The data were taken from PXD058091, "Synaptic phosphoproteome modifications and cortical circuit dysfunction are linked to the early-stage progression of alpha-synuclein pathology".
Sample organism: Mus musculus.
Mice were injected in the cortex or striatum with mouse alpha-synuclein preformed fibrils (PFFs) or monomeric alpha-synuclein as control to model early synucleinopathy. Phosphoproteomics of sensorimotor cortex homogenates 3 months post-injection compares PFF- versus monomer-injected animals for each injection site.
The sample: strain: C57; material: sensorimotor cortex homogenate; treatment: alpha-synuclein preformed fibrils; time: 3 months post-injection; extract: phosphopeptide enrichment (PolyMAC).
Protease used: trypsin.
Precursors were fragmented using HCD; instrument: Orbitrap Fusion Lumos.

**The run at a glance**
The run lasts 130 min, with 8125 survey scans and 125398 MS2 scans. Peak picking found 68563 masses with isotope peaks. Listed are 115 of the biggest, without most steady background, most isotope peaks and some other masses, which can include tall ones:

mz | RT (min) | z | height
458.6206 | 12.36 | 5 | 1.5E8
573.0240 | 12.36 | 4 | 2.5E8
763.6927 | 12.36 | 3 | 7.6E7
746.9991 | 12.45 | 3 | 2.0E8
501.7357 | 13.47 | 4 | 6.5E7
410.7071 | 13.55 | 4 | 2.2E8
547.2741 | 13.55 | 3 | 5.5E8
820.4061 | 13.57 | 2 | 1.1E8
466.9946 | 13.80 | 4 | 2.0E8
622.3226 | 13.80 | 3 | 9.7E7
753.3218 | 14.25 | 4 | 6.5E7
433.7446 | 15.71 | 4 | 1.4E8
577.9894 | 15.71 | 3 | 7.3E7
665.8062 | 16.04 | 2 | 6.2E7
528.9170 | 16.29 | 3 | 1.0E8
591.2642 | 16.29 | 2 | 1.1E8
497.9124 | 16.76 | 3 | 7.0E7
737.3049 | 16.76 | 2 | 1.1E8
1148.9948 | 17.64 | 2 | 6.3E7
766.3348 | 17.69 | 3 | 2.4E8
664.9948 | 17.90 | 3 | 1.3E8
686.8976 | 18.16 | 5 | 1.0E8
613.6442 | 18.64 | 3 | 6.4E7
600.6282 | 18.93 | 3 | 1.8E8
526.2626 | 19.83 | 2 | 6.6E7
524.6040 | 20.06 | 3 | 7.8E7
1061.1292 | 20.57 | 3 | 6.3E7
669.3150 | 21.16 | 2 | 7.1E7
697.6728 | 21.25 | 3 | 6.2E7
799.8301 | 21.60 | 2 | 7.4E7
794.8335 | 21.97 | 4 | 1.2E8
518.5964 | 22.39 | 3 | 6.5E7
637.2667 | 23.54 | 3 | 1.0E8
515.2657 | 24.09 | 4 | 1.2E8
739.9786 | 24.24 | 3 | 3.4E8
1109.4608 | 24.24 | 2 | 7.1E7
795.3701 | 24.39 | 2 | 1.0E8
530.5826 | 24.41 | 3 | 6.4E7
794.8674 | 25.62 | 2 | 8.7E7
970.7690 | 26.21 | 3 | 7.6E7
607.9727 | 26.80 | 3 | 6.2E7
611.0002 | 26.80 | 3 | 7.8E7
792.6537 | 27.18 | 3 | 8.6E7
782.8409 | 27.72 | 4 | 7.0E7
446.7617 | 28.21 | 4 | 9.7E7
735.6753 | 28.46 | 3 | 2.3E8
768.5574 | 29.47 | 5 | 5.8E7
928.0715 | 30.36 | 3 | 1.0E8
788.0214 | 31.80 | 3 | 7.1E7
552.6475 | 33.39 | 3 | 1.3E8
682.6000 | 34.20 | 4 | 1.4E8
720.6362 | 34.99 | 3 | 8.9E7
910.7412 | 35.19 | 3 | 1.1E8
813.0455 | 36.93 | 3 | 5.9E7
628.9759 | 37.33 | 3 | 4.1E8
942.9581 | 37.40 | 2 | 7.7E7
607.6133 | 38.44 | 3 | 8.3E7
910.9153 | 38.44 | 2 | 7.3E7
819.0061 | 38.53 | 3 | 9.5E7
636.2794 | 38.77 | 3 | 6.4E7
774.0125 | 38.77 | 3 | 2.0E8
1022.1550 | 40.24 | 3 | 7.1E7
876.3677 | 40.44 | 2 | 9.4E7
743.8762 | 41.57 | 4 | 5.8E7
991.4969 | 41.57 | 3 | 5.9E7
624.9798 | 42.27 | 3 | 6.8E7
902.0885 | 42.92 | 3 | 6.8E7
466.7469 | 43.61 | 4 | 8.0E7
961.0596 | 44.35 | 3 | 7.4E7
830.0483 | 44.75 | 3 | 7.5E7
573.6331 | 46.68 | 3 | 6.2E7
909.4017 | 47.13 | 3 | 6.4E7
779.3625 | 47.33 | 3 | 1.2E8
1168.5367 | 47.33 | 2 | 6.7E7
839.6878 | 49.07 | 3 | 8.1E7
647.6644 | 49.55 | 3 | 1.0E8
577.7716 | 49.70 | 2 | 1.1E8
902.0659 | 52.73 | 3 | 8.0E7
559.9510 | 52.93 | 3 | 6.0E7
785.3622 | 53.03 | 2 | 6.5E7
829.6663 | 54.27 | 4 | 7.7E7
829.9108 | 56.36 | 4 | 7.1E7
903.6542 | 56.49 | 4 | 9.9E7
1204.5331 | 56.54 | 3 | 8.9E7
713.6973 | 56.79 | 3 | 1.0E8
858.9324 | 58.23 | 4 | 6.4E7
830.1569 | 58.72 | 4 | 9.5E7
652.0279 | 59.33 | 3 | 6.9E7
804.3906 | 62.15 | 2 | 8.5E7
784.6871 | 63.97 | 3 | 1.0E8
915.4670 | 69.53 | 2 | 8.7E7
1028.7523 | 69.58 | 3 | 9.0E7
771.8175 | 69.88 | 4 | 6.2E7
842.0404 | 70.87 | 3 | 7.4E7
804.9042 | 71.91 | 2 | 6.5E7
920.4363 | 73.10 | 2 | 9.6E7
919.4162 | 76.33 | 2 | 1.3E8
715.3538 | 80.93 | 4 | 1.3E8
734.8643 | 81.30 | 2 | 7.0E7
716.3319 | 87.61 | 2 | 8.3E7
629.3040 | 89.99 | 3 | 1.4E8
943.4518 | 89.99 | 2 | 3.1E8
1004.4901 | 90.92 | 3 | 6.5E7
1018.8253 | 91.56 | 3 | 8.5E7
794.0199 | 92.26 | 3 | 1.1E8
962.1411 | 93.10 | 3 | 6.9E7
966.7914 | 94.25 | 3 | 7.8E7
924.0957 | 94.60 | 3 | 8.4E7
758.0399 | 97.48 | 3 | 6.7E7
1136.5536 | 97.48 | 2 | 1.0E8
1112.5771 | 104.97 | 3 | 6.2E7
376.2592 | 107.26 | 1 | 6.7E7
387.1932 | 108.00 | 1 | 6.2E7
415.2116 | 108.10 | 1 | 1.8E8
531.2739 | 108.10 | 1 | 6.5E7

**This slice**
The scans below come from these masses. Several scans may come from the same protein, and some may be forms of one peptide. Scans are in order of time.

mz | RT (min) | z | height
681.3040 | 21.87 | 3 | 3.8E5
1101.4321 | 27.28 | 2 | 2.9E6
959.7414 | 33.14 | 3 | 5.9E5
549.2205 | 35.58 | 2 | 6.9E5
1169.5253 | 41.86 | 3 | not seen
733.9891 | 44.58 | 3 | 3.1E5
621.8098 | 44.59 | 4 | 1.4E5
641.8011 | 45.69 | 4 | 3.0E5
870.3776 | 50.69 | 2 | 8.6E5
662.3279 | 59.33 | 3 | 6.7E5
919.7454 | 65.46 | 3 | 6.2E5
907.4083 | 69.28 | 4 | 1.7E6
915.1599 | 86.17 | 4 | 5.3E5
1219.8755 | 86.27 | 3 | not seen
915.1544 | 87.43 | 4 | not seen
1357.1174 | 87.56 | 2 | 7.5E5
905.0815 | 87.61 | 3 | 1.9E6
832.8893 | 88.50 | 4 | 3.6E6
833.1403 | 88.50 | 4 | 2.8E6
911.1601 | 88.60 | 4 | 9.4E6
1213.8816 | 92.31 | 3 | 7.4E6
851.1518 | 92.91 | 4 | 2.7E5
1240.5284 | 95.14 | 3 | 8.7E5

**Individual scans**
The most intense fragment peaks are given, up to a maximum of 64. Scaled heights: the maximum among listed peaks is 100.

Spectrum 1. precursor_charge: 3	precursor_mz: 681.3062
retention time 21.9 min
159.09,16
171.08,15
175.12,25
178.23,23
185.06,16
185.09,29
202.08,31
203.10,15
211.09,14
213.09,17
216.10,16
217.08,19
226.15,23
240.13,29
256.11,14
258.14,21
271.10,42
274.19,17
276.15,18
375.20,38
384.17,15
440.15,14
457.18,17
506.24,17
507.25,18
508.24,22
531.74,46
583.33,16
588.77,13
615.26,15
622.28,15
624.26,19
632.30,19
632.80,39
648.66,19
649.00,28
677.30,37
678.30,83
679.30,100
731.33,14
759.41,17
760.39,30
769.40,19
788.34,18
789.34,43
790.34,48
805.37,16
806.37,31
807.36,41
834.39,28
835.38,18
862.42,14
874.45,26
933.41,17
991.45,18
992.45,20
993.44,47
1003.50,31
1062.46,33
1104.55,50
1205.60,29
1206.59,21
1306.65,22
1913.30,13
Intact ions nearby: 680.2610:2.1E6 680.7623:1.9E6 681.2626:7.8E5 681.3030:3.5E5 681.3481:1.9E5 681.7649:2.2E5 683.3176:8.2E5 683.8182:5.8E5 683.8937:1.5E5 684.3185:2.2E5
Top hit: GSTESC[+57.0215]NTTTEDEDLKVR (0.90)
Peak identities: 175.12 (y1); 274.19 (y2); 874.45 (y7); 1003.50 (y8); 1104.55 (y9); 1205.60 (y10); 1306.65 (y11); 834.39 (y14++)

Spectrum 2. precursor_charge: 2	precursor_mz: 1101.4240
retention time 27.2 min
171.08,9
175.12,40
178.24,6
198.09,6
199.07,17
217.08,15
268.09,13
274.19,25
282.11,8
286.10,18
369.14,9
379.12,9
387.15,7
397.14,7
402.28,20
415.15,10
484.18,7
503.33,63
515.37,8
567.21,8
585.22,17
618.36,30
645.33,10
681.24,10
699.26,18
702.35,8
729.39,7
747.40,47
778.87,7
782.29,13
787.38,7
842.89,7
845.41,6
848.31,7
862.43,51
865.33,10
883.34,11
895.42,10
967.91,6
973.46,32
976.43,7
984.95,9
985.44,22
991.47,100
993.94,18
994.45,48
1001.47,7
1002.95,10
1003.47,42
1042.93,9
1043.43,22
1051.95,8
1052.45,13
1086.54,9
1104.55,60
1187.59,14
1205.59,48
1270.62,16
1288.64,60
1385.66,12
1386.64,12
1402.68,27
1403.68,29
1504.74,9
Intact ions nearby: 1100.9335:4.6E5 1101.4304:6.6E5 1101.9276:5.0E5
Top hit: GS[+79.9663]TESC[+57.0215]NTT[+79.9663]TEDEDLKVR (0.20) / GST[+79.9663]ESC[+57.0215]NTT[+79.9663]TEDEDLKVR (0.15) / GS[+79.9663]TESC[+57.0215]NT[+79.9663]TTEDEDLKVR (0.15) / GST[+79.9663]ESC[+57.0215]NT[+79.9663]TTEDEDLKVR (0.15)
The doubt is over which residue is modified.
Peak identities for the first candidate: 175.12 (y1); 274.19 (y2); 402.28 (y3); 515.37 (y4); 1104.55 (y9); 1086.54 (y9-H2O); 1187.59 (y10-H3PO4); 1288.64 (y11-H3PO4); 1402.68 (y12-H3PO4); 1052.45 (p-H3PO4++); 1403.68 (y12-H3PO4 isotope)

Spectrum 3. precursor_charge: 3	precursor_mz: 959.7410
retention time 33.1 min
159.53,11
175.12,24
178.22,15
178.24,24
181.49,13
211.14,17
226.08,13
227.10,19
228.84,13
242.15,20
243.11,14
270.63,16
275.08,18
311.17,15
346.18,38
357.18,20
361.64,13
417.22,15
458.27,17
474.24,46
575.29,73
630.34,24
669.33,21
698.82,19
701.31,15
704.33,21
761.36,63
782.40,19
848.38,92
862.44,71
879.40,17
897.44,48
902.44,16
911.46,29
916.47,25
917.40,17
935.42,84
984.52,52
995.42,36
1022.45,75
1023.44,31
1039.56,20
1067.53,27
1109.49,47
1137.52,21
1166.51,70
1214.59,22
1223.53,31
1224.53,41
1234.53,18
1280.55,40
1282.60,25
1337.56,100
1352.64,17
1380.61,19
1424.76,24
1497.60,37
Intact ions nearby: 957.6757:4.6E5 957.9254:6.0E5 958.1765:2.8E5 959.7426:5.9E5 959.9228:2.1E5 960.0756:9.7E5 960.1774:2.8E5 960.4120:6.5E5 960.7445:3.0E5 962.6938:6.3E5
Top hit: LQDS[+79.9663]RSLDGLSGAC[+57.0215]GGGGSSSSGETGAGGGR (0.55) / LQDSRS[+79.9663]LDGLSGAC[+57.0215]GGGGSSSSGETGAGGGR (0.45)
The doubt is over which residue is modified.
Peak identities for the first candidate: 175.12 (y1); 346.18 (y4); 417.22 (y5); 474.24 (y6); 575.29 (y7); 704.33 (y8); 761.36 (y9); 848.38 (y10); 935.42 (y11); 1022.45 (y12); 1109.49 (y13); 1166.51 (y14); 1223.53 (y15); 1280.55 (y16); 1337.56 (y17); 1497.60 (y18); 242.15 (b2); 357.18 (b3); 995.42 (b8); 1380.61 (b13); 917.40 (y11-H2O); 669.33 (b6-H3PO4); 897.44 (b8-H3PO4); 1067.53 (b10-H3PO4); 1234.53 (b11-H2O); 879.40 (b19-H3PO4++); 243.11 (internal GAGG); 275.08 (internal C[+57.0215]GG); 1224.53 (y15 isotope)

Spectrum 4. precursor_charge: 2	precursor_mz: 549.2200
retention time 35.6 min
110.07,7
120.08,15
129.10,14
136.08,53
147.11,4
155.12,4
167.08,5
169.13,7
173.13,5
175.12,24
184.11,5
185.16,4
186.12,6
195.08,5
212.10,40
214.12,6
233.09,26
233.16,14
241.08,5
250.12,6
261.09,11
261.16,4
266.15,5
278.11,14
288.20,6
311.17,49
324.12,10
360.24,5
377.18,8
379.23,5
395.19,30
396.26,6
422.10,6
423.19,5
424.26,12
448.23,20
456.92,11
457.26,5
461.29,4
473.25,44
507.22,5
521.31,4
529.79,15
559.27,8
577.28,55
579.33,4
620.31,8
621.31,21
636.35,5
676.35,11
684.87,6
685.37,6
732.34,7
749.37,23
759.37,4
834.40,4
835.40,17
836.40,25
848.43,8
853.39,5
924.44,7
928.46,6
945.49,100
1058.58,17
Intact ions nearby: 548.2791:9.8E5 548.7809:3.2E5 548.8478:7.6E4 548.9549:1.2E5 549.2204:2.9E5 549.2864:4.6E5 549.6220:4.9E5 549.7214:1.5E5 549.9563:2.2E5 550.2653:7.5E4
Top hit: [-17.0265]-QET[+79.9663]VEC[+57.0215]LR (0.99)
Peak identities: 175.12 (y1); 288.20 (y2); 448.23 (y3); 577.28 (y4); 676.35 (y5); 241.08 (b2); 422.10 (b3); 559.27 (y4-H2O); 759.37 (y6-H3PO4); 324.12 (b3-H3PO4); 423.19 (b4-H3PO4)
Looks chimeric with: YNPNVLPVQC[+57.0215]TGKR (3+, m/z 549.29): 278.11 (b2); 360.24 (y3); 621.31 (y5); 749.37 (y6); 945.49 (y8); 1058.58 (y9)

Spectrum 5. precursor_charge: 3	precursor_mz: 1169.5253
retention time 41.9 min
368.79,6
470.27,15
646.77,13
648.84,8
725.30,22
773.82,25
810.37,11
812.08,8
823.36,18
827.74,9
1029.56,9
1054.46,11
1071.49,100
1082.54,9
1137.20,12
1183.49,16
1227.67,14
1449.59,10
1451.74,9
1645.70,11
Top hit: SRPPEQDGSGGDHEPVPSEPGS[+79.9663]PTTTVAATAAAPR (0.45) / SRPPEQDGSGGDHEPVPS[+79.9663]EPGSPTTTVAATAAAPR (0.10)
The doubt is over which residue is modified.
Peak identities for the first candidate: 1029.56 (y11); 1227.67 (y13); 810.37 (b7); 1183.49 (b12); 1449.59 (b14); 725.30 (b14++); 773.82 (b15++); 1645.70 (b16); 823.36 (b16++); 648.84 (y14-H3PO4++)

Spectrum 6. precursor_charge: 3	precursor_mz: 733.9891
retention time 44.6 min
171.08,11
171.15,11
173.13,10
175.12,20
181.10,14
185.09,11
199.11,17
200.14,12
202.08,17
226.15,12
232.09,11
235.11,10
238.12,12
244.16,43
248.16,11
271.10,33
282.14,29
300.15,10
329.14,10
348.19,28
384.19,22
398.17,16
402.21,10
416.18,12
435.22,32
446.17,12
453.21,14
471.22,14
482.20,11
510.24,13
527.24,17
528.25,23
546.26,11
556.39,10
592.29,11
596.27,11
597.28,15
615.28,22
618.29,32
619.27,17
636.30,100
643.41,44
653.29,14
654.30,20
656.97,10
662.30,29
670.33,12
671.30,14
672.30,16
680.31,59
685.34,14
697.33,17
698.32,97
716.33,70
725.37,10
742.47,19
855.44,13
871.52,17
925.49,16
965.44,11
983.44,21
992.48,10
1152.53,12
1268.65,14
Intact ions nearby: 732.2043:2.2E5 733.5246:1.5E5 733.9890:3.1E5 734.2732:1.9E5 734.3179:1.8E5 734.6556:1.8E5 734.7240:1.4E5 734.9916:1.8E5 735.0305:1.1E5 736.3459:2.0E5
Top hit: SGSPSDNS[+79.9663]GAEEMEVSLAKPK (0.65) / SGSPS[+79.9663]DNSGAEEMEVSLAKPK (0.20)
The doubt is over which residue is modified.
Peak identities for the first candidate: 244.16 (y2); 643.41 (y6); 742.47 (y7); 871.52 (y8); 232.09 (b3); 329.14 (b4); 416.18 (b5); 226.15 (y2-H2O); 398.17 (b5-H2O)

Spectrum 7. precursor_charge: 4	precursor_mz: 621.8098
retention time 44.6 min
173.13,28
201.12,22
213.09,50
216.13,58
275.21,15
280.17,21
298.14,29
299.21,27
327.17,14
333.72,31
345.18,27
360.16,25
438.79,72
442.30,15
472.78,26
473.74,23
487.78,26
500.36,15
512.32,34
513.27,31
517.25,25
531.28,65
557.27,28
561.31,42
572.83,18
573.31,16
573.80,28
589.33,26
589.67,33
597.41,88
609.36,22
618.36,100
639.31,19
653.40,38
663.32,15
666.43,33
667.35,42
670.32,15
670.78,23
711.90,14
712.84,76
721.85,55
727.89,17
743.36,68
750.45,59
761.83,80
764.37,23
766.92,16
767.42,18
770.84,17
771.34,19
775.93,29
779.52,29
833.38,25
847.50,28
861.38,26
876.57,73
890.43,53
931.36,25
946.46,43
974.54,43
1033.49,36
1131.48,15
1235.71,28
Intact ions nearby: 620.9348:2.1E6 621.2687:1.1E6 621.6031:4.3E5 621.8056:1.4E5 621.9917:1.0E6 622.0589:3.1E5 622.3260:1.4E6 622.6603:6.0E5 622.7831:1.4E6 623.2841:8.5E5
Top hit: TGIRTDS[+79.9663]REDEISPPPPNPVVK (0.30) / TGIRT[+79.9663]DSREDEISPPPPNPVVK (0.30) / T[+79.9663]GIRTDSREDEISPPPPNPVVK (0.25)
The doubt is over which residue is modified.
Peak identities for the first candidate: 173.13 (y3++); 442.30 (y4); 653.40 (y6); 750.45 (y7); 847.50 (y8); 472.78 (y9++); 670.78 (b11++); 770.84 (b13++); 557.27 (b10-H3PO4++); 721.85 (b13-H3PO4++); 761.83 (b13-H2O++); 771.34 (b13++ isotope)

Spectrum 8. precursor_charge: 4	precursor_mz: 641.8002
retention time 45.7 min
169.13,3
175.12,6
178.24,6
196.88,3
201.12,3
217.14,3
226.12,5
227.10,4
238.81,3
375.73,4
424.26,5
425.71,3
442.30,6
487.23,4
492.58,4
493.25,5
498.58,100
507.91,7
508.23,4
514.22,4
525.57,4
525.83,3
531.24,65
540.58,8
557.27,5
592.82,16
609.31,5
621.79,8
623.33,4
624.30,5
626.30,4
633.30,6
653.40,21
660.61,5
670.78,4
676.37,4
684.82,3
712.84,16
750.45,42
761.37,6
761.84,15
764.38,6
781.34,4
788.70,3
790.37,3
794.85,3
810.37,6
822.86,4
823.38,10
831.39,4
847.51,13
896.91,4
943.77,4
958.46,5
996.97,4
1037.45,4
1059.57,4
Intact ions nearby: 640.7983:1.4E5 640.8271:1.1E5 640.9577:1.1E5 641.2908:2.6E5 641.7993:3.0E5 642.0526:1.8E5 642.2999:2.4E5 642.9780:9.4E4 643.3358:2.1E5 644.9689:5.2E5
Top hit: T[+79.9663]GIRTDSREDEIS[+79.9663]PPPPNPVVK (0.45) / TGIRTDS[+79.9663]REDEIS[+79.9663]PPPPNPVVK (0.30) / TGIRT[+79.9663]DSREDEIS[+79.9663]PPPPNPVVK (0.15)
The doubt is over which residue is modified.
Peak identities for the first candidate: 442.30 (y4); 653.40 (y6); 750.45 (y7); 375.73 (y7++); 847.51 (y8); 424.26 (y8++); 508.23 (b4); 670.78 (b11++); 790.37 (y14-H2O++); 557.27 (b10-H3PO4++); 621.79 (b11-H3PO4++); 761.84 (b13-H3PO4++); 810.37 (b14-H3PO4++)

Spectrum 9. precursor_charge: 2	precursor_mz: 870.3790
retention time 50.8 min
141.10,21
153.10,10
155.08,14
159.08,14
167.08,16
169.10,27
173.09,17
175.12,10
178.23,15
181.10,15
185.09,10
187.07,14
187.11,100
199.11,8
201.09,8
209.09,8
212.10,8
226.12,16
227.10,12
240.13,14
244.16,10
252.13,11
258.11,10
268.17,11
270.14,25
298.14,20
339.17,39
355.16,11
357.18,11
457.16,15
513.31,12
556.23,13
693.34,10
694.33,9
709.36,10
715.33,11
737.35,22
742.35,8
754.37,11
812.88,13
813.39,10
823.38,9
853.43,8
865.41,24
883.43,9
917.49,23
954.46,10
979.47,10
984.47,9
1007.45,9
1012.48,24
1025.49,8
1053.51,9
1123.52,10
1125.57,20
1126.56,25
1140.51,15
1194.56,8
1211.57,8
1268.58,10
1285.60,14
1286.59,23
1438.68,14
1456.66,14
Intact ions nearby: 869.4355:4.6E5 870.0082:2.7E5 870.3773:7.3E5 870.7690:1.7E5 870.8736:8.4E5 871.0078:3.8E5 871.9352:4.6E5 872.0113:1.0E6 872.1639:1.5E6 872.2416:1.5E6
Top hit: ATLQEGHQFLC[+57.0215]ST[+79.9663]PA (0.90) / ATLQEGHQFLC[+57.0215]S[+79.9663]TPA (0.05)
The doubt is over which residue is modified.
Peak identities for the first candidate: 187.11 (y2); 173.09 (b2); 737.35 (b7); 865.41 (b8); 1012.48 (b9); 1125.57 (b10); 1285.60 (b11); 169.10 (y2-H2O); 270.14 (y3-H3PO4); 357.18 (y4-H3PO4); 155.08 (b2-H2O); 268.17 (b3-H2O); 709.36 (a7); 1126.56 (b10 isotope)

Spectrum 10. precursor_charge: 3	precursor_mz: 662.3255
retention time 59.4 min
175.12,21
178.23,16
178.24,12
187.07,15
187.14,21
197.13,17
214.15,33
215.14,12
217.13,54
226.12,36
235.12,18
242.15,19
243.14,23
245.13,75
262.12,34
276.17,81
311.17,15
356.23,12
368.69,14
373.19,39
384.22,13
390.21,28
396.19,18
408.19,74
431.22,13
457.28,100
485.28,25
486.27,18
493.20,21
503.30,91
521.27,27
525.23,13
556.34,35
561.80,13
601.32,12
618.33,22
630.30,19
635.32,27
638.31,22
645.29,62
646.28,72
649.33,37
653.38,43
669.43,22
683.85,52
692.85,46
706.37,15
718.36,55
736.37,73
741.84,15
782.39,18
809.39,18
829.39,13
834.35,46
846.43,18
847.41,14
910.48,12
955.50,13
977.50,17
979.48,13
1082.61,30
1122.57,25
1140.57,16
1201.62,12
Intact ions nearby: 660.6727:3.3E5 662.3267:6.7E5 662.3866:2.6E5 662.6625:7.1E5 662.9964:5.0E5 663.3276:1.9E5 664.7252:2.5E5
Top hit: FNKIPFYLQPHAS[+79.9663]SGAK (0.60) / FNKIPFYLQPHASS[+79.9663]GAK (0.30)
The doubt is over which residue is modified.
Peak identities for the first candidate: 834.35 (y8); 741.84 (y13++); 262.12 (b2); 390.21 (b3); 503.30 (b4); 910.48 (b7); 431.22 (y5-H3PO4); 736.37 (y8-H3PO4); 368.69 (y8-H3PO4++); 977.50 (y10-H3PO4); 1140.57 (y11-H3PO4); 692.85 (y13-H3PO4++); 373.19 (b3-NH3); 485.28 (b4-H2O); 486.27 (b4-NH3); 243.14 (b4-H2O++); 356.23 (internal NKI); 408.19 (internal PFY); 521.27 (internal IPFY); 649.33 (internal PFYLQ)

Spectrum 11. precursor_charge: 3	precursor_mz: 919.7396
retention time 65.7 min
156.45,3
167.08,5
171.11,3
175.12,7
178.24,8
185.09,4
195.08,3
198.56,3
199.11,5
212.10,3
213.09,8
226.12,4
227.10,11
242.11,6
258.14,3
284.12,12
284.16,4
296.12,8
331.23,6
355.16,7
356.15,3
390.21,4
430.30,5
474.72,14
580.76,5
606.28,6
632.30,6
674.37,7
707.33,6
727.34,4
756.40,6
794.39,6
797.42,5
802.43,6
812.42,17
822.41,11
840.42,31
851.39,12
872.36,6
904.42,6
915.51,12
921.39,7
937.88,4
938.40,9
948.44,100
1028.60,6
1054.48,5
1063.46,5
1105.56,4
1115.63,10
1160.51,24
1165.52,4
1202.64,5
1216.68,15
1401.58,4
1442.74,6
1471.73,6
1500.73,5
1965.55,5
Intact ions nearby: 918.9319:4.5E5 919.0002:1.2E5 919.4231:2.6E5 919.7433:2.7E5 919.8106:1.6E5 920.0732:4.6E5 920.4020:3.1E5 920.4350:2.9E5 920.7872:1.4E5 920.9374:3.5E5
Top hit: EDSRGS[+79.9663]LIPEGATGFPDPGSTSENTR (0.55) / EDS[+79.9663]RGSLIPEGATGFPDPGSTSENTR (0.35)
The doubt is over which residue is modified.
Peak identities for the first candidate: 175.12 (y1); 390.21 (y3); 606.28 (y5); 707.33 (y6); 851.39 (y8); 948.44 (y9); 474.72 (y9++); 1063.46 (y10); 1160.51 (y11); 580.76 (y11++); 938.40 (b8); 727.34 (b7-H3PO4); 840.42 (b8-H3PO4); 185.09 (internal PD-CO); 199.11 (internal PE-CO); 213.09 (internal PD); 227.10 (internal PE); 242.11 (internal PGS); 284.12 (internal PEG); 355.16 (internal PEGA)

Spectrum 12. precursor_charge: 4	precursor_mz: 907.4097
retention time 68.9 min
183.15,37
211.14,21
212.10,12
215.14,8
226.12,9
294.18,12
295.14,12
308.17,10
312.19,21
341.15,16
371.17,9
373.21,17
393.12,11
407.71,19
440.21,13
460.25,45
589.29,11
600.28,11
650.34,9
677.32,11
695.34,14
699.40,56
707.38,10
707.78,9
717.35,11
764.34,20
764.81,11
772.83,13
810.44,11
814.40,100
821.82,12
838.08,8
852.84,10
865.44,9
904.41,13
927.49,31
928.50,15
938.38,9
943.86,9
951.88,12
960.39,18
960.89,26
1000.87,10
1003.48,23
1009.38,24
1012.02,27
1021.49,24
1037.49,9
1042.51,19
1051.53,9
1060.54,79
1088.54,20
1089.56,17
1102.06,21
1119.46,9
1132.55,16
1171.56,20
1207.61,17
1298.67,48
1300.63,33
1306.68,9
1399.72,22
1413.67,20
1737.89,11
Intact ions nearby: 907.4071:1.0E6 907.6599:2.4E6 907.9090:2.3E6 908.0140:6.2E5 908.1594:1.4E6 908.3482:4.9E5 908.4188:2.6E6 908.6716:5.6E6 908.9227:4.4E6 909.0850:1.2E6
Top hit: GIHNFRAS[+79.9663]GDYDNDC[+57.0215]TNPITPLC[+57.0215]TQPDQVIK (0.90)
Peak identities: 699.40 (y6); 928.50 (y8); 1088.54 (y9); 1298.67 (y11); 1399.72 (y12); 308.17 (b3); 821.82 (b14++); 1009.38 (b17++); 810.44 (y7-NH3); 865.44 (b8-H3PO4); 1037.49 (b10-H3PO4); 772.83 (b14-H3PO4++); 852.84 (b15-H3PO4++); 960.39 (b17-H3PO4++); 294.18 (internal PIT-H2O); 312.19 (internal PIT); 341.15 (internal QPD); 371.17 (internal PLC[+57.0215]); 440.21 (internal PDQV); 600.28 (internal PLC[+57.0215]TQ); 960.89 (b17-H3PO4++ isotope)

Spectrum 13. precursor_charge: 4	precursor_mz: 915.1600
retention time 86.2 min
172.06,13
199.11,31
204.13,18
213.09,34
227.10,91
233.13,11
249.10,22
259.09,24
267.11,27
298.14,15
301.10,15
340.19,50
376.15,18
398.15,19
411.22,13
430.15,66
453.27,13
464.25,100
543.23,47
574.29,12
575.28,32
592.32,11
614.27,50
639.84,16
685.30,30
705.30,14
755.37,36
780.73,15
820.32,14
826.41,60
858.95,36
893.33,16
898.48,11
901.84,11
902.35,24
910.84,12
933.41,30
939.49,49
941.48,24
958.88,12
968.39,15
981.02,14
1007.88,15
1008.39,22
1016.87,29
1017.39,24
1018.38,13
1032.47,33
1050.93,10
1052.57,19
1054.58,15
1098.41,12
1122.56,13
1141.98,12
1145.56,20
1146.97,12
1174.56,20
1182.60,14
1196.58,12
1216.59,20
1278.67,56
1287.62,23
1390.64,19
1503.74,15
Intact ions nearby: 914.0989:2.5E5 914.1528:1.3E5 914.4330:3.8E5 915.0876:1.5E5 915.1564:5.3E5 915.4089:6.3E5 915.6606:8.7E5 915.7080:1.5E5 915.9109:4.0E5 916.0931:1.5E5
Top hit: EHMM[+15.9949]DGVTTRTFC[+57.0215]GT[+79.9663]PDYIAPEIIAYQPYGK (0.35) / EHMM[+15.9949]DGVT[+79.9663]TRTFC[+57.0215]GTPDYIAPEIIAYQPYGK (0.20) / EHMM[+15.9949]DGVTT[+79.9663]RTFC[+57.0215]GTPDYIAPEIIAYQPYGK (0.15) / EHMM[+15.9949]DGVTTRTFC[+57.0215]GTPDY[+79.9663]IAPEIIAYQPYGK (0.10)
The doubt is over which residue is modified.
Peak identities for the first candidate: 204.13 (y2); 464.25 (y4); 755.37 (y6); 826.41 (y7); 939.49 (y8); 1052.57 (y9); 1278.67 (y11); 639.84 (y11++); 267.11 (b2); 398.15 (b3); 910.84 (b15++); 1016.87 (b17++); 1098.41 (b18++); 575.28 (y5-NH3); 249.10 (b2-H2O); 901.84 (b15-H2O++); 1007.88 (b17-H2O++); 298.14 (internal APE); 340.19 (internal PEI); 376.15 (internal PDY); 411.22 (internal IAPE); 902.35 (b15-H2O++ isotope); 1008.39 (b17-H2O++ isotope)

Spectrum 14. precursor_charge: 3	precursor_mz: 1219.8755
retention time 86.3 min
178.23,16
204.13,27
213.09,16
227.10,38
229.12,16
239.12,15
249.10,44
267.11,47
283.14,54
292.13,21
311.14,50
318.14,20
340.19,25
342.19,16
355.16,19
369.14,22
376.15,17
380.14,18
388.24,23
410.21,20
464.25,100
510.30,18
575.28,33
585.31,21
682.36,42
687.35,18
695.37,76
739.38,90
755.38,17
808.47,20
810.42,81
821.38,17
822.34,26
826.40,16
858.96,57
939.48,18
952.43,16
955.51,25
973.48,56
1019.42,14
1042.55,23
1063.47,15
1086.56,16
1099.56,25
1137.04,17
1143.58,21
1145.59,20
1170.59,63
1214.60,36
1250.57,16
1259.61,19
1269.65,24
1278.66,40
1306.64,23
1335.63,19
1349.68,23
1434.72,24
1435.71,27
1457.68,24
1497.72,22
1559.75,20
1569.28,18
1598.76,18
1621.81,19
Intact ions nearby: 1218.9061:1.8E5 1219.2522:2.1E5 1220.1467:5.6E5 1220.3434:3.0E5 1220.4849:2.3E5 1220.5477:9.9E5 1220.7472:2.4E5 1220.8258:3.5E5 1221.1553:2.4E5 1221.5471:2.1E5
Top hit: EHMM[+15.9949]DGVT[+79.9663]TRTFC[+57.0215]GTPDYIAPEIIAYQPYGK (0.60) / EHM[+15.9949]MDGVTTRTFC[+57.0215]GTPDY[+79.9663]IAPEIIAYQPYGK (0.10) / EHM[+15.9949]MDGVTTRTFC[+57.0215]GT[+79.9663]PDYIAPEIIAYQPYGK (0.10)
The doubt is over which residue is modified.
Peak identities for the first candidate: 204.13 (y2); 464.25 (y4); 755.38 (y6); 826.40 (y7); 939.48 (y8); 1278.66 (y11); 1349.68 (y12); 267.11 (b2); 575.28 (y5-NH3); 249.10 (b2-H2O); 380.14 (b3-H2O); 239.12 (a2); 340.19 (internal PEI); 376.15 (internal PDY)

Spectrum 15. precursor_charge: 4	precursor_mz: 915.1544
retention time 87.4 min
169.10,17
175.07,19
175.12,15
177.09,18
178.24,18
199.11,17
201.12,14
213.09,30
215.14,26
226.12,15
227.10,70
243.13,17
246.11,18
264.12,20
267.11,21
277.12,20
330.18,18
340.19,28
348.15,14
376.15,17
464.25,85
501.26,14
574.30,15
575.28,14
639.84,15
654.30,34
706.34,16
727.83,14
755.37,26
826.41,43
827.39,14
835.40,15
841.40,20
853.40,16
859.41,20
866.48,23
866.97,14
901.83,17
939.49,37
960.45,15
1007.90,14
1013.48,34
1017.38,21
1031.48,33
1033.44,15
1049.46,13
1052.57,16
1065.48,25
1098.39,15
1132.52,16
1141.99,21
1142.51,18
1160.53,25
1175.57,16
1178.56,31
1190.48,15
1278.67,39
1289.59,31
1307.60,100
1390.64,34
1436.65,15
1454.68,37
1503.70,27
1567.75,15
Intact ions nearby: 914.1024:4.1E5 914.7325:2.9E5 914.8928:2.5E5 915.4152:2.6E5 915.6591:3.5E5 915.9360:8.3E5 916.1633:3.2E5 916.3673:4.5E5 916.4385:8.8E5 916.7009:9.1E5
Top hit: EHMM[+15.9949]DGVTTRTFC[+57.0215]GTPDY[+79.9663]IAPEIIAYQPYGK (0.40) / EHM[+15.9949]MDGVTTRTFC[+57.0215]GTPDY[+79.9663]IAPEIIAYQPYGK (0.30) / EHM[+15.9949]MDGVTTRTFC[+57.0215]GT[+79.9663]PDYIAPEIIAYQPYGK (0.05)
The doubt is over which residue is modified.
Peak identities for the first candidate: 464.25 (y4); 755.37 (y6); 826.41 (y7); 939.49 (y8); 1052.57 (y9); 1278.67 (y11); 639.84 (y11++); 853.40 (y14++); 267.11 (b2); 1190.48 (b20++); 575.28 (y5-NH3); 340.19 (internal PEI)
Looks chimeric with: ELTEEKETAFEFLSSA (2+, m/z 915.93): 177.09 (y2); 243.13 (b2); 264.12 (y3); 960.45 (b8); 1031.48 (b9); 1178.56 (b10); 1307.60 (b11); 1567.75 (b13)

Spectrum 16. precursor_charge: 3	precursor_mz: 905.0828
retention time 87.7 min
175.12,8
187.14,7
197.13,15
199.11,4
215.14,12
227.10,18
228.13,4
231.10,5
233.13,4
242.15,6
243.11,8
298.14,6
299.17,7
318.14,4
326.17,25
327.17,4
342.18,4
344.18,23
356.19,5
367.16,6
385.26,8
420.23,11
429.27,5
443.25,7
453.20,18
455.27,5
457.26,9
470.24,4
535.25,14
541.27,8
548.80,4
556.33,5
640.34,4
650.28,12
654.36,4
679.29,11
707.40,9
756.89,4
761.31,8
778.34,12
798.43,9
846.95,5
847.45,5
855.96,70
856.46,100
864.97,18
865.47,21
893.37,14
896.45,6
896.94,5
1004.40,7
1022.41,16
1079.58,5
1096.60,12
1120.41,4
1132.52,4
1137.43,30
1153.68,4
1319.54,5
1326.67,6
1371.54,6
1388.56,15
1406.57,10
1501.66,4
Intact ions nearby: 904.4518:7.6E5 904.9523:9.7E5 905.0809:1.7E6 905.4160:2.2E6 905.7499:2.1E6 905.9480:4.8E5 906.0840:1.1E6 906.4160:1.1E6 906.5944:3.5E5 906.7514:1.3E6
Top hit: ITEIVNQLNALSS[+79.9663]LDEDQDDC[+57.0215]IK (0.65) / ITEIVNQLNALS[+79.9663]SLDEDQDDC[+57.0215]IK (0.30)
The doubt is over which residue is modified.
Peak identities for the first candidate: 420.23 (y3); 535.25 (y4); 650.28 (y5); 778.34 (y6); 893.37 (y7); 1022.41 (y8); 1137.43 (y9); 215.14 (b2); 344.18 (b3); 457.26 (b4); 556.33 (b5); 798.43 (b7); 1096.60 (b10); 761.31 (y6-NH3); 1004.40 (y8-H2O); 1120.41 (y9-NH3); 1319.54 (y11-H3PO4); 1406.57 (y12-H3PO4); 197.13 (b2-H2O); 326.17 (b3-H2O); 1079.58 (b10-NH3); 187.14 (a2); 429.27 (a4); 299.17 (internal LNA); 342.18 (internal VNQ); 356.19 (internal NQL); 443.25 (internal TEIV); 470.24 (internal NQLN)

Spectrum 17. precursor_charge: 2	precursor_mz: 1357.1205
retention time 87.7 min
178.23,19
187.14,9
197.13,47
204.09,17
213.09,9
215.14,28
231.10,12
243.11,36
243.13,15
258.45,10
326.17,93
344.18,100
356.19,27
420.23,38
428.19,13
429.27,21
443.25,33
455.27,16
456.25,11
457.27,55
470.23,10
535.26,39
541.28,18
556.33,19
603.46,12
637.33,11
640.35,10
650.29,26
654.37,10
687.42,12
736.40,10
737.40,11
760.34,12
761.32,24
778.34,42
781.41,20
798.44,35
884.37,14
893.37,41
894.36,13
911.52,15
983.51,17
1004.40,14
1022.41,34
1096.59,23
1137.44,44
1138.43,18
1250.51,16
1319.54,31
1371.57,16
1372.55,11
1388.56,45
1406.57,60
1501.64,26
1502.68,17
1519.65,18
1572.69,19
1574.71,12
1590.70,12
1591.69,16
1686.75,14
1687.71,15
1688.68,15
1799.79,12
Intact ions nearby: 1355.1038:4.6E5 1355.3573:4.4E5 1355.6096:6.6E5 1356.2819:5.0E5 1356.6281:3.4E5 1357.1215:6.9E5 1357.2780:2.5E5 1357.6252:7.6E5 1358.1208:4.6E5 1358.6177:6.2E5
Top hit: ITEIVNQLNALSS[+79.9663]LDEDQDDC[+57.0215]IK (0.85) / ITEIVNQLNALS[+79.9663]SLDEDQDDC[+57.0215]IK (0.10)
The doubt is over which residue is modified.
Peak identities for the first candidate: 420.23 (y3); 535.26 (y4); 778.34 (y6); 893.37 (y7); 1022.41 (y8); 1137.44 (y9); 1250.51 (y10); 1688.68 (y14); 215.14 (b2); 344.18 (b3); 457.27 (b4); 556.33 (b5); 798.44 (b7); 911.52 (b8); 1096.59 (b10); 761.32 (y6-NH3); 1004.40 (y8-H2O); 1319.54 (y11-H3PO4); 1406.57 (y12-H3PO4); 1519.65 (y13-H3PO4); 1590.70 (y14-H3PO4); 197.13 (b2-H2O); 326.17 (b3-H2O); 781.41 (b7-NH3); 187.14 (a2); 429.27 (a4); 213.09 (internal TE-H2O); 231.10 (internal TE); 243.11 (internal NQ); 243.13 (internal EI); 356.19 (internal NQL); 443.25 (internal TEIV); 1591.69 (y14-H3PO4 isotope)

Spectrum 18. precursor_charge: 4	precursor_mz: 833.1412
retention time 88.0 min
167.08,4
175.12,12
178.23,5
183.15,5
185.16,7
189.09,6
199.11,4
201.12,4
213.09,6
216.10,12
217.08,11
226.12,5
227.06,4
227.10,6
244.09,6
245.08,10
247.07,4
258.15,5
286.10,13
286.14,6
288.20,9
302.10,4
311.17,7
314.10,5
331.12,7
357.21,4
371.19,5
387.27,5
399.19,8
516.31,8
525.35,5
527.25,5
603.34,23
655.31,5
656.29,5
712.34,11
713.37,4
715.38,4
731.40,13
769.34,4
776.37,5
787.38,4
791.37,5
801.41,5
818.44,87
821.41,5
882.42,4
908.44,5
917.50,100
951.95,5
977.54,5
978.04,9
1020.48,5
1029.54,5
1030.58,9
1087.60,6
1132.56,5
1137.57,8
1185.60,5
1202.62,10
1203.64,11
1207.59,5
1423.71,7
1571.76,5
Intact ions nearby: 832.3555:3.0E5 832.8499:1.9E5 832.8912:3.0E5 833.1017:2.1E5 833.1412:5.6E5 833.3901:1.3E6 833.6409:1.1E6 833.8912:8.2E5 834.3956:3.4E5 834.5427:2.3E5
Top hit: SES[+79.9663]LQQNLLHGYAFSQDENGIVSQSEVIR at M+1 (0.90) / S[+79.9663]ESLQQNLLHGYAFSQDENGIVSQSEVIR at M+1 (0.10)
The doubt is over which residue is modified.
Peak identities for the first candidate: 175.12 (y1); 288.20 (y2); 387.27 (y3); 516.31 (y4); 603.34 (y5); 731.40 (y6); 818.44 (y7); 917.50 (y8); 1030.58 (y9); 1087.60 (y10); 787.38 (y14++); 821.41 (y22+++); 217.08 (b2); 357.21 (y6-H2O++); 801.41 (y7-NH3); 286.10 (b3-H3PO4); 399.19 (b4-H3PO4); 527.25 (b5-H3PO4); 655.31 (b6-H3PO4); 769.34 (b7-H3PO4); 882.42 (b8-H3PO4); 1132.56 (b10-H3PO4); 1423.71 (b13-H3PO4); 712.34 (b13-H3PO4++); 189.09 (a2); 216.10 (internal SQ); 227.06 (internal DE-H2O); 244.09 (internal QD); 245.08 (internal DE); 331.12 (internal SQD)

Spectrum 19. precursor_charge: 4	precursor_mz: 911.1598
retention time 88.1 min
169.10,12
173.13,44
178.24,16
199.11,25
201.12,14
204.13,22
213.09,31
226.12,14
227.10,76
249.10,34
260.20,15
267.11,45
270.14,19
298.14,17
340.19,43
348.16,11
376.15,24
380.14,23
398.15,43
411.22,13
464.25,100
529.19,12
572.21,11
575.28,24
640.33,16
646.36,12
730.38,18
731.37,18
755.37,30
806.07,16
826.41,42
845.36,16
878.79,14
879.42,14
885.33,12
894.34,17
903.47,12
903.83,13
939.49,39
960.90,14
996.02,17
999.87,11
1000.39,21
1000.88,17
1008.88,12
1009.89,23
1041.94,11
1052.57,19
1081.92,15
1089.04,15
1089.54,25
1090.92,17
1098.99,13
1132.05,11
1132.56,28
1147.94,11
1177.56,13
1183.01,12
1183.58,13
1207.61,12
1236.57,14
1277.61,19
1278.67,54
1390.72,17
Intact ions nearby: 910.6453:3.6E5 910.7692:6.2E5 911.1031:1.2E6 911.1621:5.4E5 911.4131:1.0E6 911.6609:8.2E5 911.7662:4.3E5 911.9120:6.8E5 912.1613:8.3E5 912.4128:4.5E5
Top hit: EHMMDGVTTRTFC[+57.0215]GT[+79.9663]PDYIAPEIIAYQPYGK (0.35) / EHMMDGVT[+79.9663]TRTFC[+57.0215]GTPDYIAPEIIAYQPYGK (0.20) / EHMMDGVTT[+79.9663]RTFC[+57.0215]GTPDYIAPEIIAYQPYGK (0.15) / EHMMDGVTTRT[+79.9663]FC[+57.0215]GTPDYIAPEIIAYQPYGK (0.10)
The doubt is over which residue is modified.
Peak identities for the first candidate: 204.13 (y2); 464.25 (y4); 755.37 (y6); 826.41 (y7); 939.49 (y8); 1052.57 (y9); 1278.67 (y11); 267.11 (b2); 398.15 (b3); 529.19 (b4); 1008.88 (b17++); 575.28 (y5-NH3); 249.10 (b2-H2O); 380.14 (b3-H2O); 894.34 (b15-NH3++); 999.87 (b17-H2O++); 1081.92 (b18-NH3++); 298.14 (internal APE); 340.19 (internal PEI); 376.15 (internal PDY); 411.22 (internal IAPE)

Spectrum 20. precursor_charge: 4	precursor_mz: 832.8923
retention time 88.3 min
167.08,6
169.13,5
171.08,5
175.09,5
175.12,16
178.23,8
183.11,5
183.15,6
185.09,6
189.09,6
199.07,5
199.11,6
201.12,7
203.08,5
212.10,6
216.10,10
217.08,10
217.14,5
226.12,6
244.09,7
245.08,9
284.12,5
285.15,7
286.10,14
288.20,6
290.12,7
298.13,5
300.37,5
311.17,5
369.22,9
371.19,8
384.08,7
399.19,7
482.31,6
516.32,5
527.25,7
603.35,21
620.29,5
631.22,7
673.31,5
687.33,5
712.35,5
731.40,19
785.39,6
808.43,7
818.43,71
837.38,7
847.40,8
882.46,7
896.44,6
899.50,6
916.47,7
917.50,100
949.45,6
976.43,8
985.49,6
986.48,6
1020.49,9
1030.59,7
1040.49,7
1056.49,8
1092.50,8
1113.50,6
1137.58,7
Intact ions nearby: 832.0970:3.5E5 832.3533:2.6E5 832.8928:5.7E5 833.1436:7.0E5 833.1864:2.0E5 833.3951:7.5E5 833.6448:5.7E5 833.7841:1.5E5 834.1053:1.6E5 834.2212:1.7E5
Top hit: SES[+79.9663]LQQNLLHGYAFSQDENGIVSQSEVIR (0.75) / S[+79.9663]ESLQQNLLHGYAFSQDENGIVSQSEVIR (0.10)
The doubt is over which residue is modified.
Peak identities for the first candidate: 175.12 (y1); 288.20 (y2); 516.32 (y4); 603.35 (y5); 731.40 (y6); 818.43 (y7); 917.50 (y8); 1030.59 (y9); 217.08 (b2); 384.08 (b3); 899.50 (y8-H2O); 199.07 (b2-H2O); 286.10 (b3-H3PO4); 399.19 (b4-H3PO4); 527.25 (b5-H3PO4); 712.35 (b13-H3PO4++); 189.09 (a2); 216.10 (internal SQ); 244.09 (internal QD); 245.08 (internal DE); 285.15 (internal NGI)

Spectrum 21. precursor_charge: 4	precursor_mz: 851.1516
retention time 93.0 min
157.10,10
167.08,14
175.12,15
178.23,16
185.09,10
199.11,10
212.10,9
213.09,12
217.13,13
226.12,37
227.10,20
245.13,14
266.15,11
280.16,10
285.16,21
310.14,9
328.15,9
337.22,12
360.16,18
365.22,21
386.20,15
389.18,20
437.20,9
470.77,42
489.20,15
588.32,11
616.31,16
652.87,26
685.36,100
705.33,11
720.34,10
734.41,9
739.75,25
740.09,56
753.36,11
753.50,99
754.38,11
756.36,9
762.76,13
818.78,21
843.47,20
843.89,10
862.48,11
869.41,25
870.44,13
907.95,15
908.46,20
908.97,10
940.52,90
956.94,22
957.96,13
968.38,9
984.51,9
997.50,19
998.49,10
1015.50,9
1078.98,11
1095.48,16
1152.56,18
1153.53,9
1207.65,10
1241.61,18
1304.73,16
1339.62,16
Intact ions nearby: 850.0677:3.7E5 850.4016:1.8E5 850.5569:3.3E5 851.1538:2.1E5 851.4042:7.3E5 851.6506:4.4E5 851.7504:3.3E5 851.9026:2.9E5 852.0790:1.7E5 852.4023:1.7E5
Top hit: GVQTPQYLNPFDEPETFVMIKDS[+79.9663]PPQSTR (0.90)
Peak identities: 175.12 (y1); 588.32 (y5); 685.36 (y6); 1095.48 (y9); 1339.62 (y11); 843.89 (y14++); 956.94 (y16++); 1078.98 (y18++); 157.10 (b2); 285.16 (b3); 386.20 (b4); 754.38 (y7-H3PO4); 869.41 (y8-H3PO4); 997.50 (y9-H3PO4); 1241.61 (y11-H3PO4); 907.95 (y16-H3PO4++); 756.36 (b7-H2O); 870.44 (b8-NH3); 310.14 (internal PET-H2O); 328.15 (internal PET); 360.16 (internal PFD); 389.18 (internal PQY); 489.20 (internal PFDE); 616.31 (internal PQYLN); 705.33 (internal PETFVM); 908.46 (y16-H3PO4++ isotope)

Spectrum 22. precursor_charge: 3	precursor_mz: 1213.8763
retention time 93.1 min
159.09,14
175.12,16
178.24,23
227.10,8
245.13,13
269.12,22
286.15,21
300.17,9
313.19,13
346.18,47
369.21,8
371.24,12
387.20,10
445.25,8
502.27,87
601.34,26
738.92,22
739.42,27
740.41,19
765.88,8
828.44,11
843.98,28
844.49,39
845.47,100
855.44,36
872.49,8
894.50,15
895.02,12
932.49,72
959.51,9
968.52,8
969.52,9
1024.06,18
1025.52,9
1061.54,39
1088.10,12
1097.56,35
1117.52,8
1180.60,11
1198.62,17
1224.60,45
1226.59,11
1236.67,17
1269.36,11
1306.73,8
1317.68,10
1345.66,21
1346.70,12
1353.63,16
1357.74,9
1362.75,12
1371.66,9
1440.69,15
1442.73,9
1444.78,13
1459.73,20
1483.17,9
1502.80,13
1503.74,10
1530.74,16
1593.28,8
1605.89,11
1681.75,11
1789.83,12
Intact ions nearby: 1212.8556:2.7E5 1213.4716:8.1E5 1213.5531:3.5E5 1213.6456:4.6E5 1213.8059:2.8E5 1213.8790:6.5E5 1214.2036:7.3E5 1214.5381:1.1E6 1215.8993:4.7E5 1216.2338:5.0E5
Top hit: ERPPFIDLETFNAGSDAGS[+79.9663]DSEYESPFVGVGNR (0.75) / ERPPFIDLETFNAGSDAGSDS[+79.9663]EYESPFVGVGNR (0.10) / ERPPFIDLETFNAGS[+79.9663]DAGSDSEYESPFVGVGNR (0.05)
The doubt is over which residue is modified.
Peak identities for the first candidate: 175.12 (y1); 346.18 (y3); 445.25 (y4); 502.27 (y5); 601.34 (y6); 845.47 (y8); 932.49 (y9); 1061.54 (y10); 1224.60 (y11); 1353.63 (y12); 1440.69 (y13); 286.15 (b2); 740.41 (b6); 855.44 (b7); 968.52 (b8); 1097.56 (b9); 1198.62 (b10); 1345.66 (b11); 1459.73 (b12); 1530.74 (b13); 765.88 (b13++); 1789.83 (b16); 828.44 (y8-NH3); 1681.75 (y16-H3PO4); 269.12 (b2-NH3); 1180.60 (b10-H2O); 1317.68 (a11); 245.13 (internal PF); 313.19 (internal VGVG)

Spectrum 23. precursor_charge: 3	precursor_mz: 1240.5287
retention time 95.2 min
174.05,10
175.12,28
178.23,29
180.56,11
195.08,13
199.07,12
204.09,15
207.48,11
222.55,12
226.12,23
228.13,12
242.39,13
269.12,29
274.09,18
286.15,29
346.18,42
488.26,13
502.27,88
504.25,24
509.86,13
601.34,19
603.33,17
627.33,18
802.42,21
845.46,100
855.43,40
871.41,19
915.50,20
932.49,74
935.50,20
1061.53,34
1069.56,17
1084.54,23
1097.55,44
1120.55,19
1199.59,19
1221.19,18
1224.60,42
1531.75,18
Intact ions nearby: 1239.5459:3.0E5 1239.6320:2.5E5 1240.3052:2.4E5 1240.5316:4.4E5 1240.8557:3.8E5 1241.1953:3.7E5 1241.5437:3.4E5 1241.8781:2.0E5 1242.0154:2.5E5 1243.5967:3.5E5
Top hit: ERPPFIDLETFNAGS[+79.9663]DAGS[+79.9663]DSEYESPFVGVGNR (0.25) / ERPPFIDLETFNAGS[+79.9663]DAGSDS[+79.9663]EYESPFVGVGNR (0.20) / ERPPFIDLETFNAGSDAGS[+79.9663]DS[+79.9663]EYESPFVGVGNR (0.15) / ERPPFIDLET[+79.9663]FNAGSDAGS[+79.9663]DSEYESPFVGVGNR (0.10)
The doubt is over which residue is modified.
Peak identities for the first candidate: 175.12 (y1); 346.18 (y3); 502.27 (y5); 601.34 (y6); 845.46 (y8); 932.49 (y9); 1061.53 (y10); 1224.60 (y11); 286.15 (b2); 627.33 (b5); 855.43 (b7); 1097.55 (b9); 269.12 (b2-NH3); 1069.56 (a9)

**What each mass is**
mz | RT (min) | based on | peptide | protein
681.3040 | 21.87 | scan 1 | GSTESC[+57.0215]NTTTEDEDLKVR | Camk2g
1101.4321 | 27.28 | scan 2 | GS[+79.9663]TESC[+57.0215]NTT[+79.9663]TEDEDLKVR (only a guess) | Camk2g, if the peptide is right
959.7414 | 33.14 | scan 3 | LQDS[+79.9663]RSLDGLSGAC[+57.0215]GGGGSSSSGETGAGGGR (site uncertain) | Borcs6
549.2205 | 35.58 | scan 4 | [-17.0265]-QET[+79.9663]VEC[+57.0215]LR | Camk2g
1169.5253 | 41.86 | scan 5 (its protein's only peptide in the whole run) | SRPPEQDGSGGDHEPVPSEPGS[+79.9663]PTTTVAATAAAPR (only a guess) | Fam8a1, if the peptide is right (rests on one peptide)
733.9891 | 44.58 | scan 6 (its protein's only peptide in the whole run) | SGSPSDNS[+79.9663]GAEEMEVSLAKPK (site uncertain) | Akt1 (rests on one peptide)
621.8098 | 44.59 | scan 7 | TGIRTDS[+79.9663]REDEISPPPPNPVVK (site uncertain) | Prkar1a
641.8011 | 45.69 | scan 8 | T[+79.9663]GIRTDSREDEIS[+79.9663]PPPPNPVVK (site uncertain) | Prkar1a
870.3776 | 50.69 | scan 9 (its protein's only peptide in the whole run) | ATLQEGHQFLC[+57.0215]ST[+79.9663]PA (site uncertain) | Nudt2 (rests on one peptide)
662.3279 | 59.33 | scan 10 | FNKIPFYLQPHAS[+79.9663]SGAK (site uncertain) | Wdr48
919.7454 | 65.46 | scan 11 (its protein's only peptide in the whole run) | EDSRGS[+79.9663]LIPEGATGFPDPGSTSENTR (site uncertain) | Dock11 (rests on one peptide)
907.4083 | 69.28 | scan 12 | GIHNFRAS[+79.9663]GDYDNDC[+57.0215]TNPITPLC[+57.0215]TQPDQVIK | Wdr48
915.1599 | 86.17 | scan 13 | EHMM[+15.9949]DGVTTRTFC[+57.0215]GT[+79.9663]PDYIAPEIIAYQPYGK (only a guess) | Prkca, if the peptide is right
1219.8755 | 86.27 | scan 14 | EHMM[+15.9949]DGVT[+79.9663]TRTFC[+57.0215]GTPDYIAPEIIAYQPYGK (site uncertain) | Prkca
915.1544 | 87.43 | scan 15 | EHMM[+15.9949]DGVTTRTFC[+57.0215]GTPDY[+79.9663]IAPEIIAYQPYGK (only a guess) | Prkca, if the peptide is right
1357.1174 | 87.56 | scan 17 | ITEIVNQLNALSS[+79.9663]LDEDQDDC[+57.0215]IK (site uncertain) | Ehbp1
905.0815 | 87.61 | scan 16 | ITEIVNQLNALSS[+79.9663]LDEDQDDC[+57.0215]IK (site uncertain) | Ehbp1
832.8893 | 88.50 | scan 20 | SES[+79.9663]LQQNLLHGYAFSQDENGIVSQSEVIR (site uncertain) | Atp8a1
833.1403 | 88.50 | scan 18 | SES[+79.9663]LQQNLLHGYAFSQDENGIVSQSEVIR at M+1 (site uncertain) | Atp8a1
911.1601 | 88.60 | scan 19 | EHMMDGVTTRTFC[+57.0215]GT[+79.9663]PDYIAPEIIAYQPYGK (site uncertain) | Prkca
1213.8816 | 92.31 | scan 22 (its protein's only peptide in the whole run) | ERPPFIDLETFNAGSDAGS[+79.9663]DSEYESPFVGVGNR (site uncertain) | Slc39a3 (rests on one peptide)
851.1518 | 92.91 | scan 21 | GVQTPQYLNPFDEPETFVMIKDS[+79.9663]PPQSTR | Ehbp1
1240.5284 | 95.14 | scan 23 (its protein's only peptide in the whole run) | ERPPFIDLETFNAGS[+79.9663]DAGS[+79.9663]DSEYESPFVGVGNR (only a guess) | Slc39a3, if the peptide is right (rests on one peptide)

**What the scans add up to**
- Scans 1 and 4: 2 peptides of Calcium/calmodulin-dependent protein kinase type II subunit gamma (Camk2g, Q923T9). These scans cover residues 285-292 and 380-397 of its 529 residues. Scan 2 may belong here too.
- Scans 10 and 12: 2 peptides of WD repeat-containing protein 48 (Wdr48, Q8BH57). These scans cover residues 328-358 and 562-578 of its 676 residues.
- Scans 16, 17 and 21: 2 peptides of EH domain-binding protein 1 (Ehbp1, Q69ZW3). These scans cover residues 210-232 and 313-341 of its 1231 residues.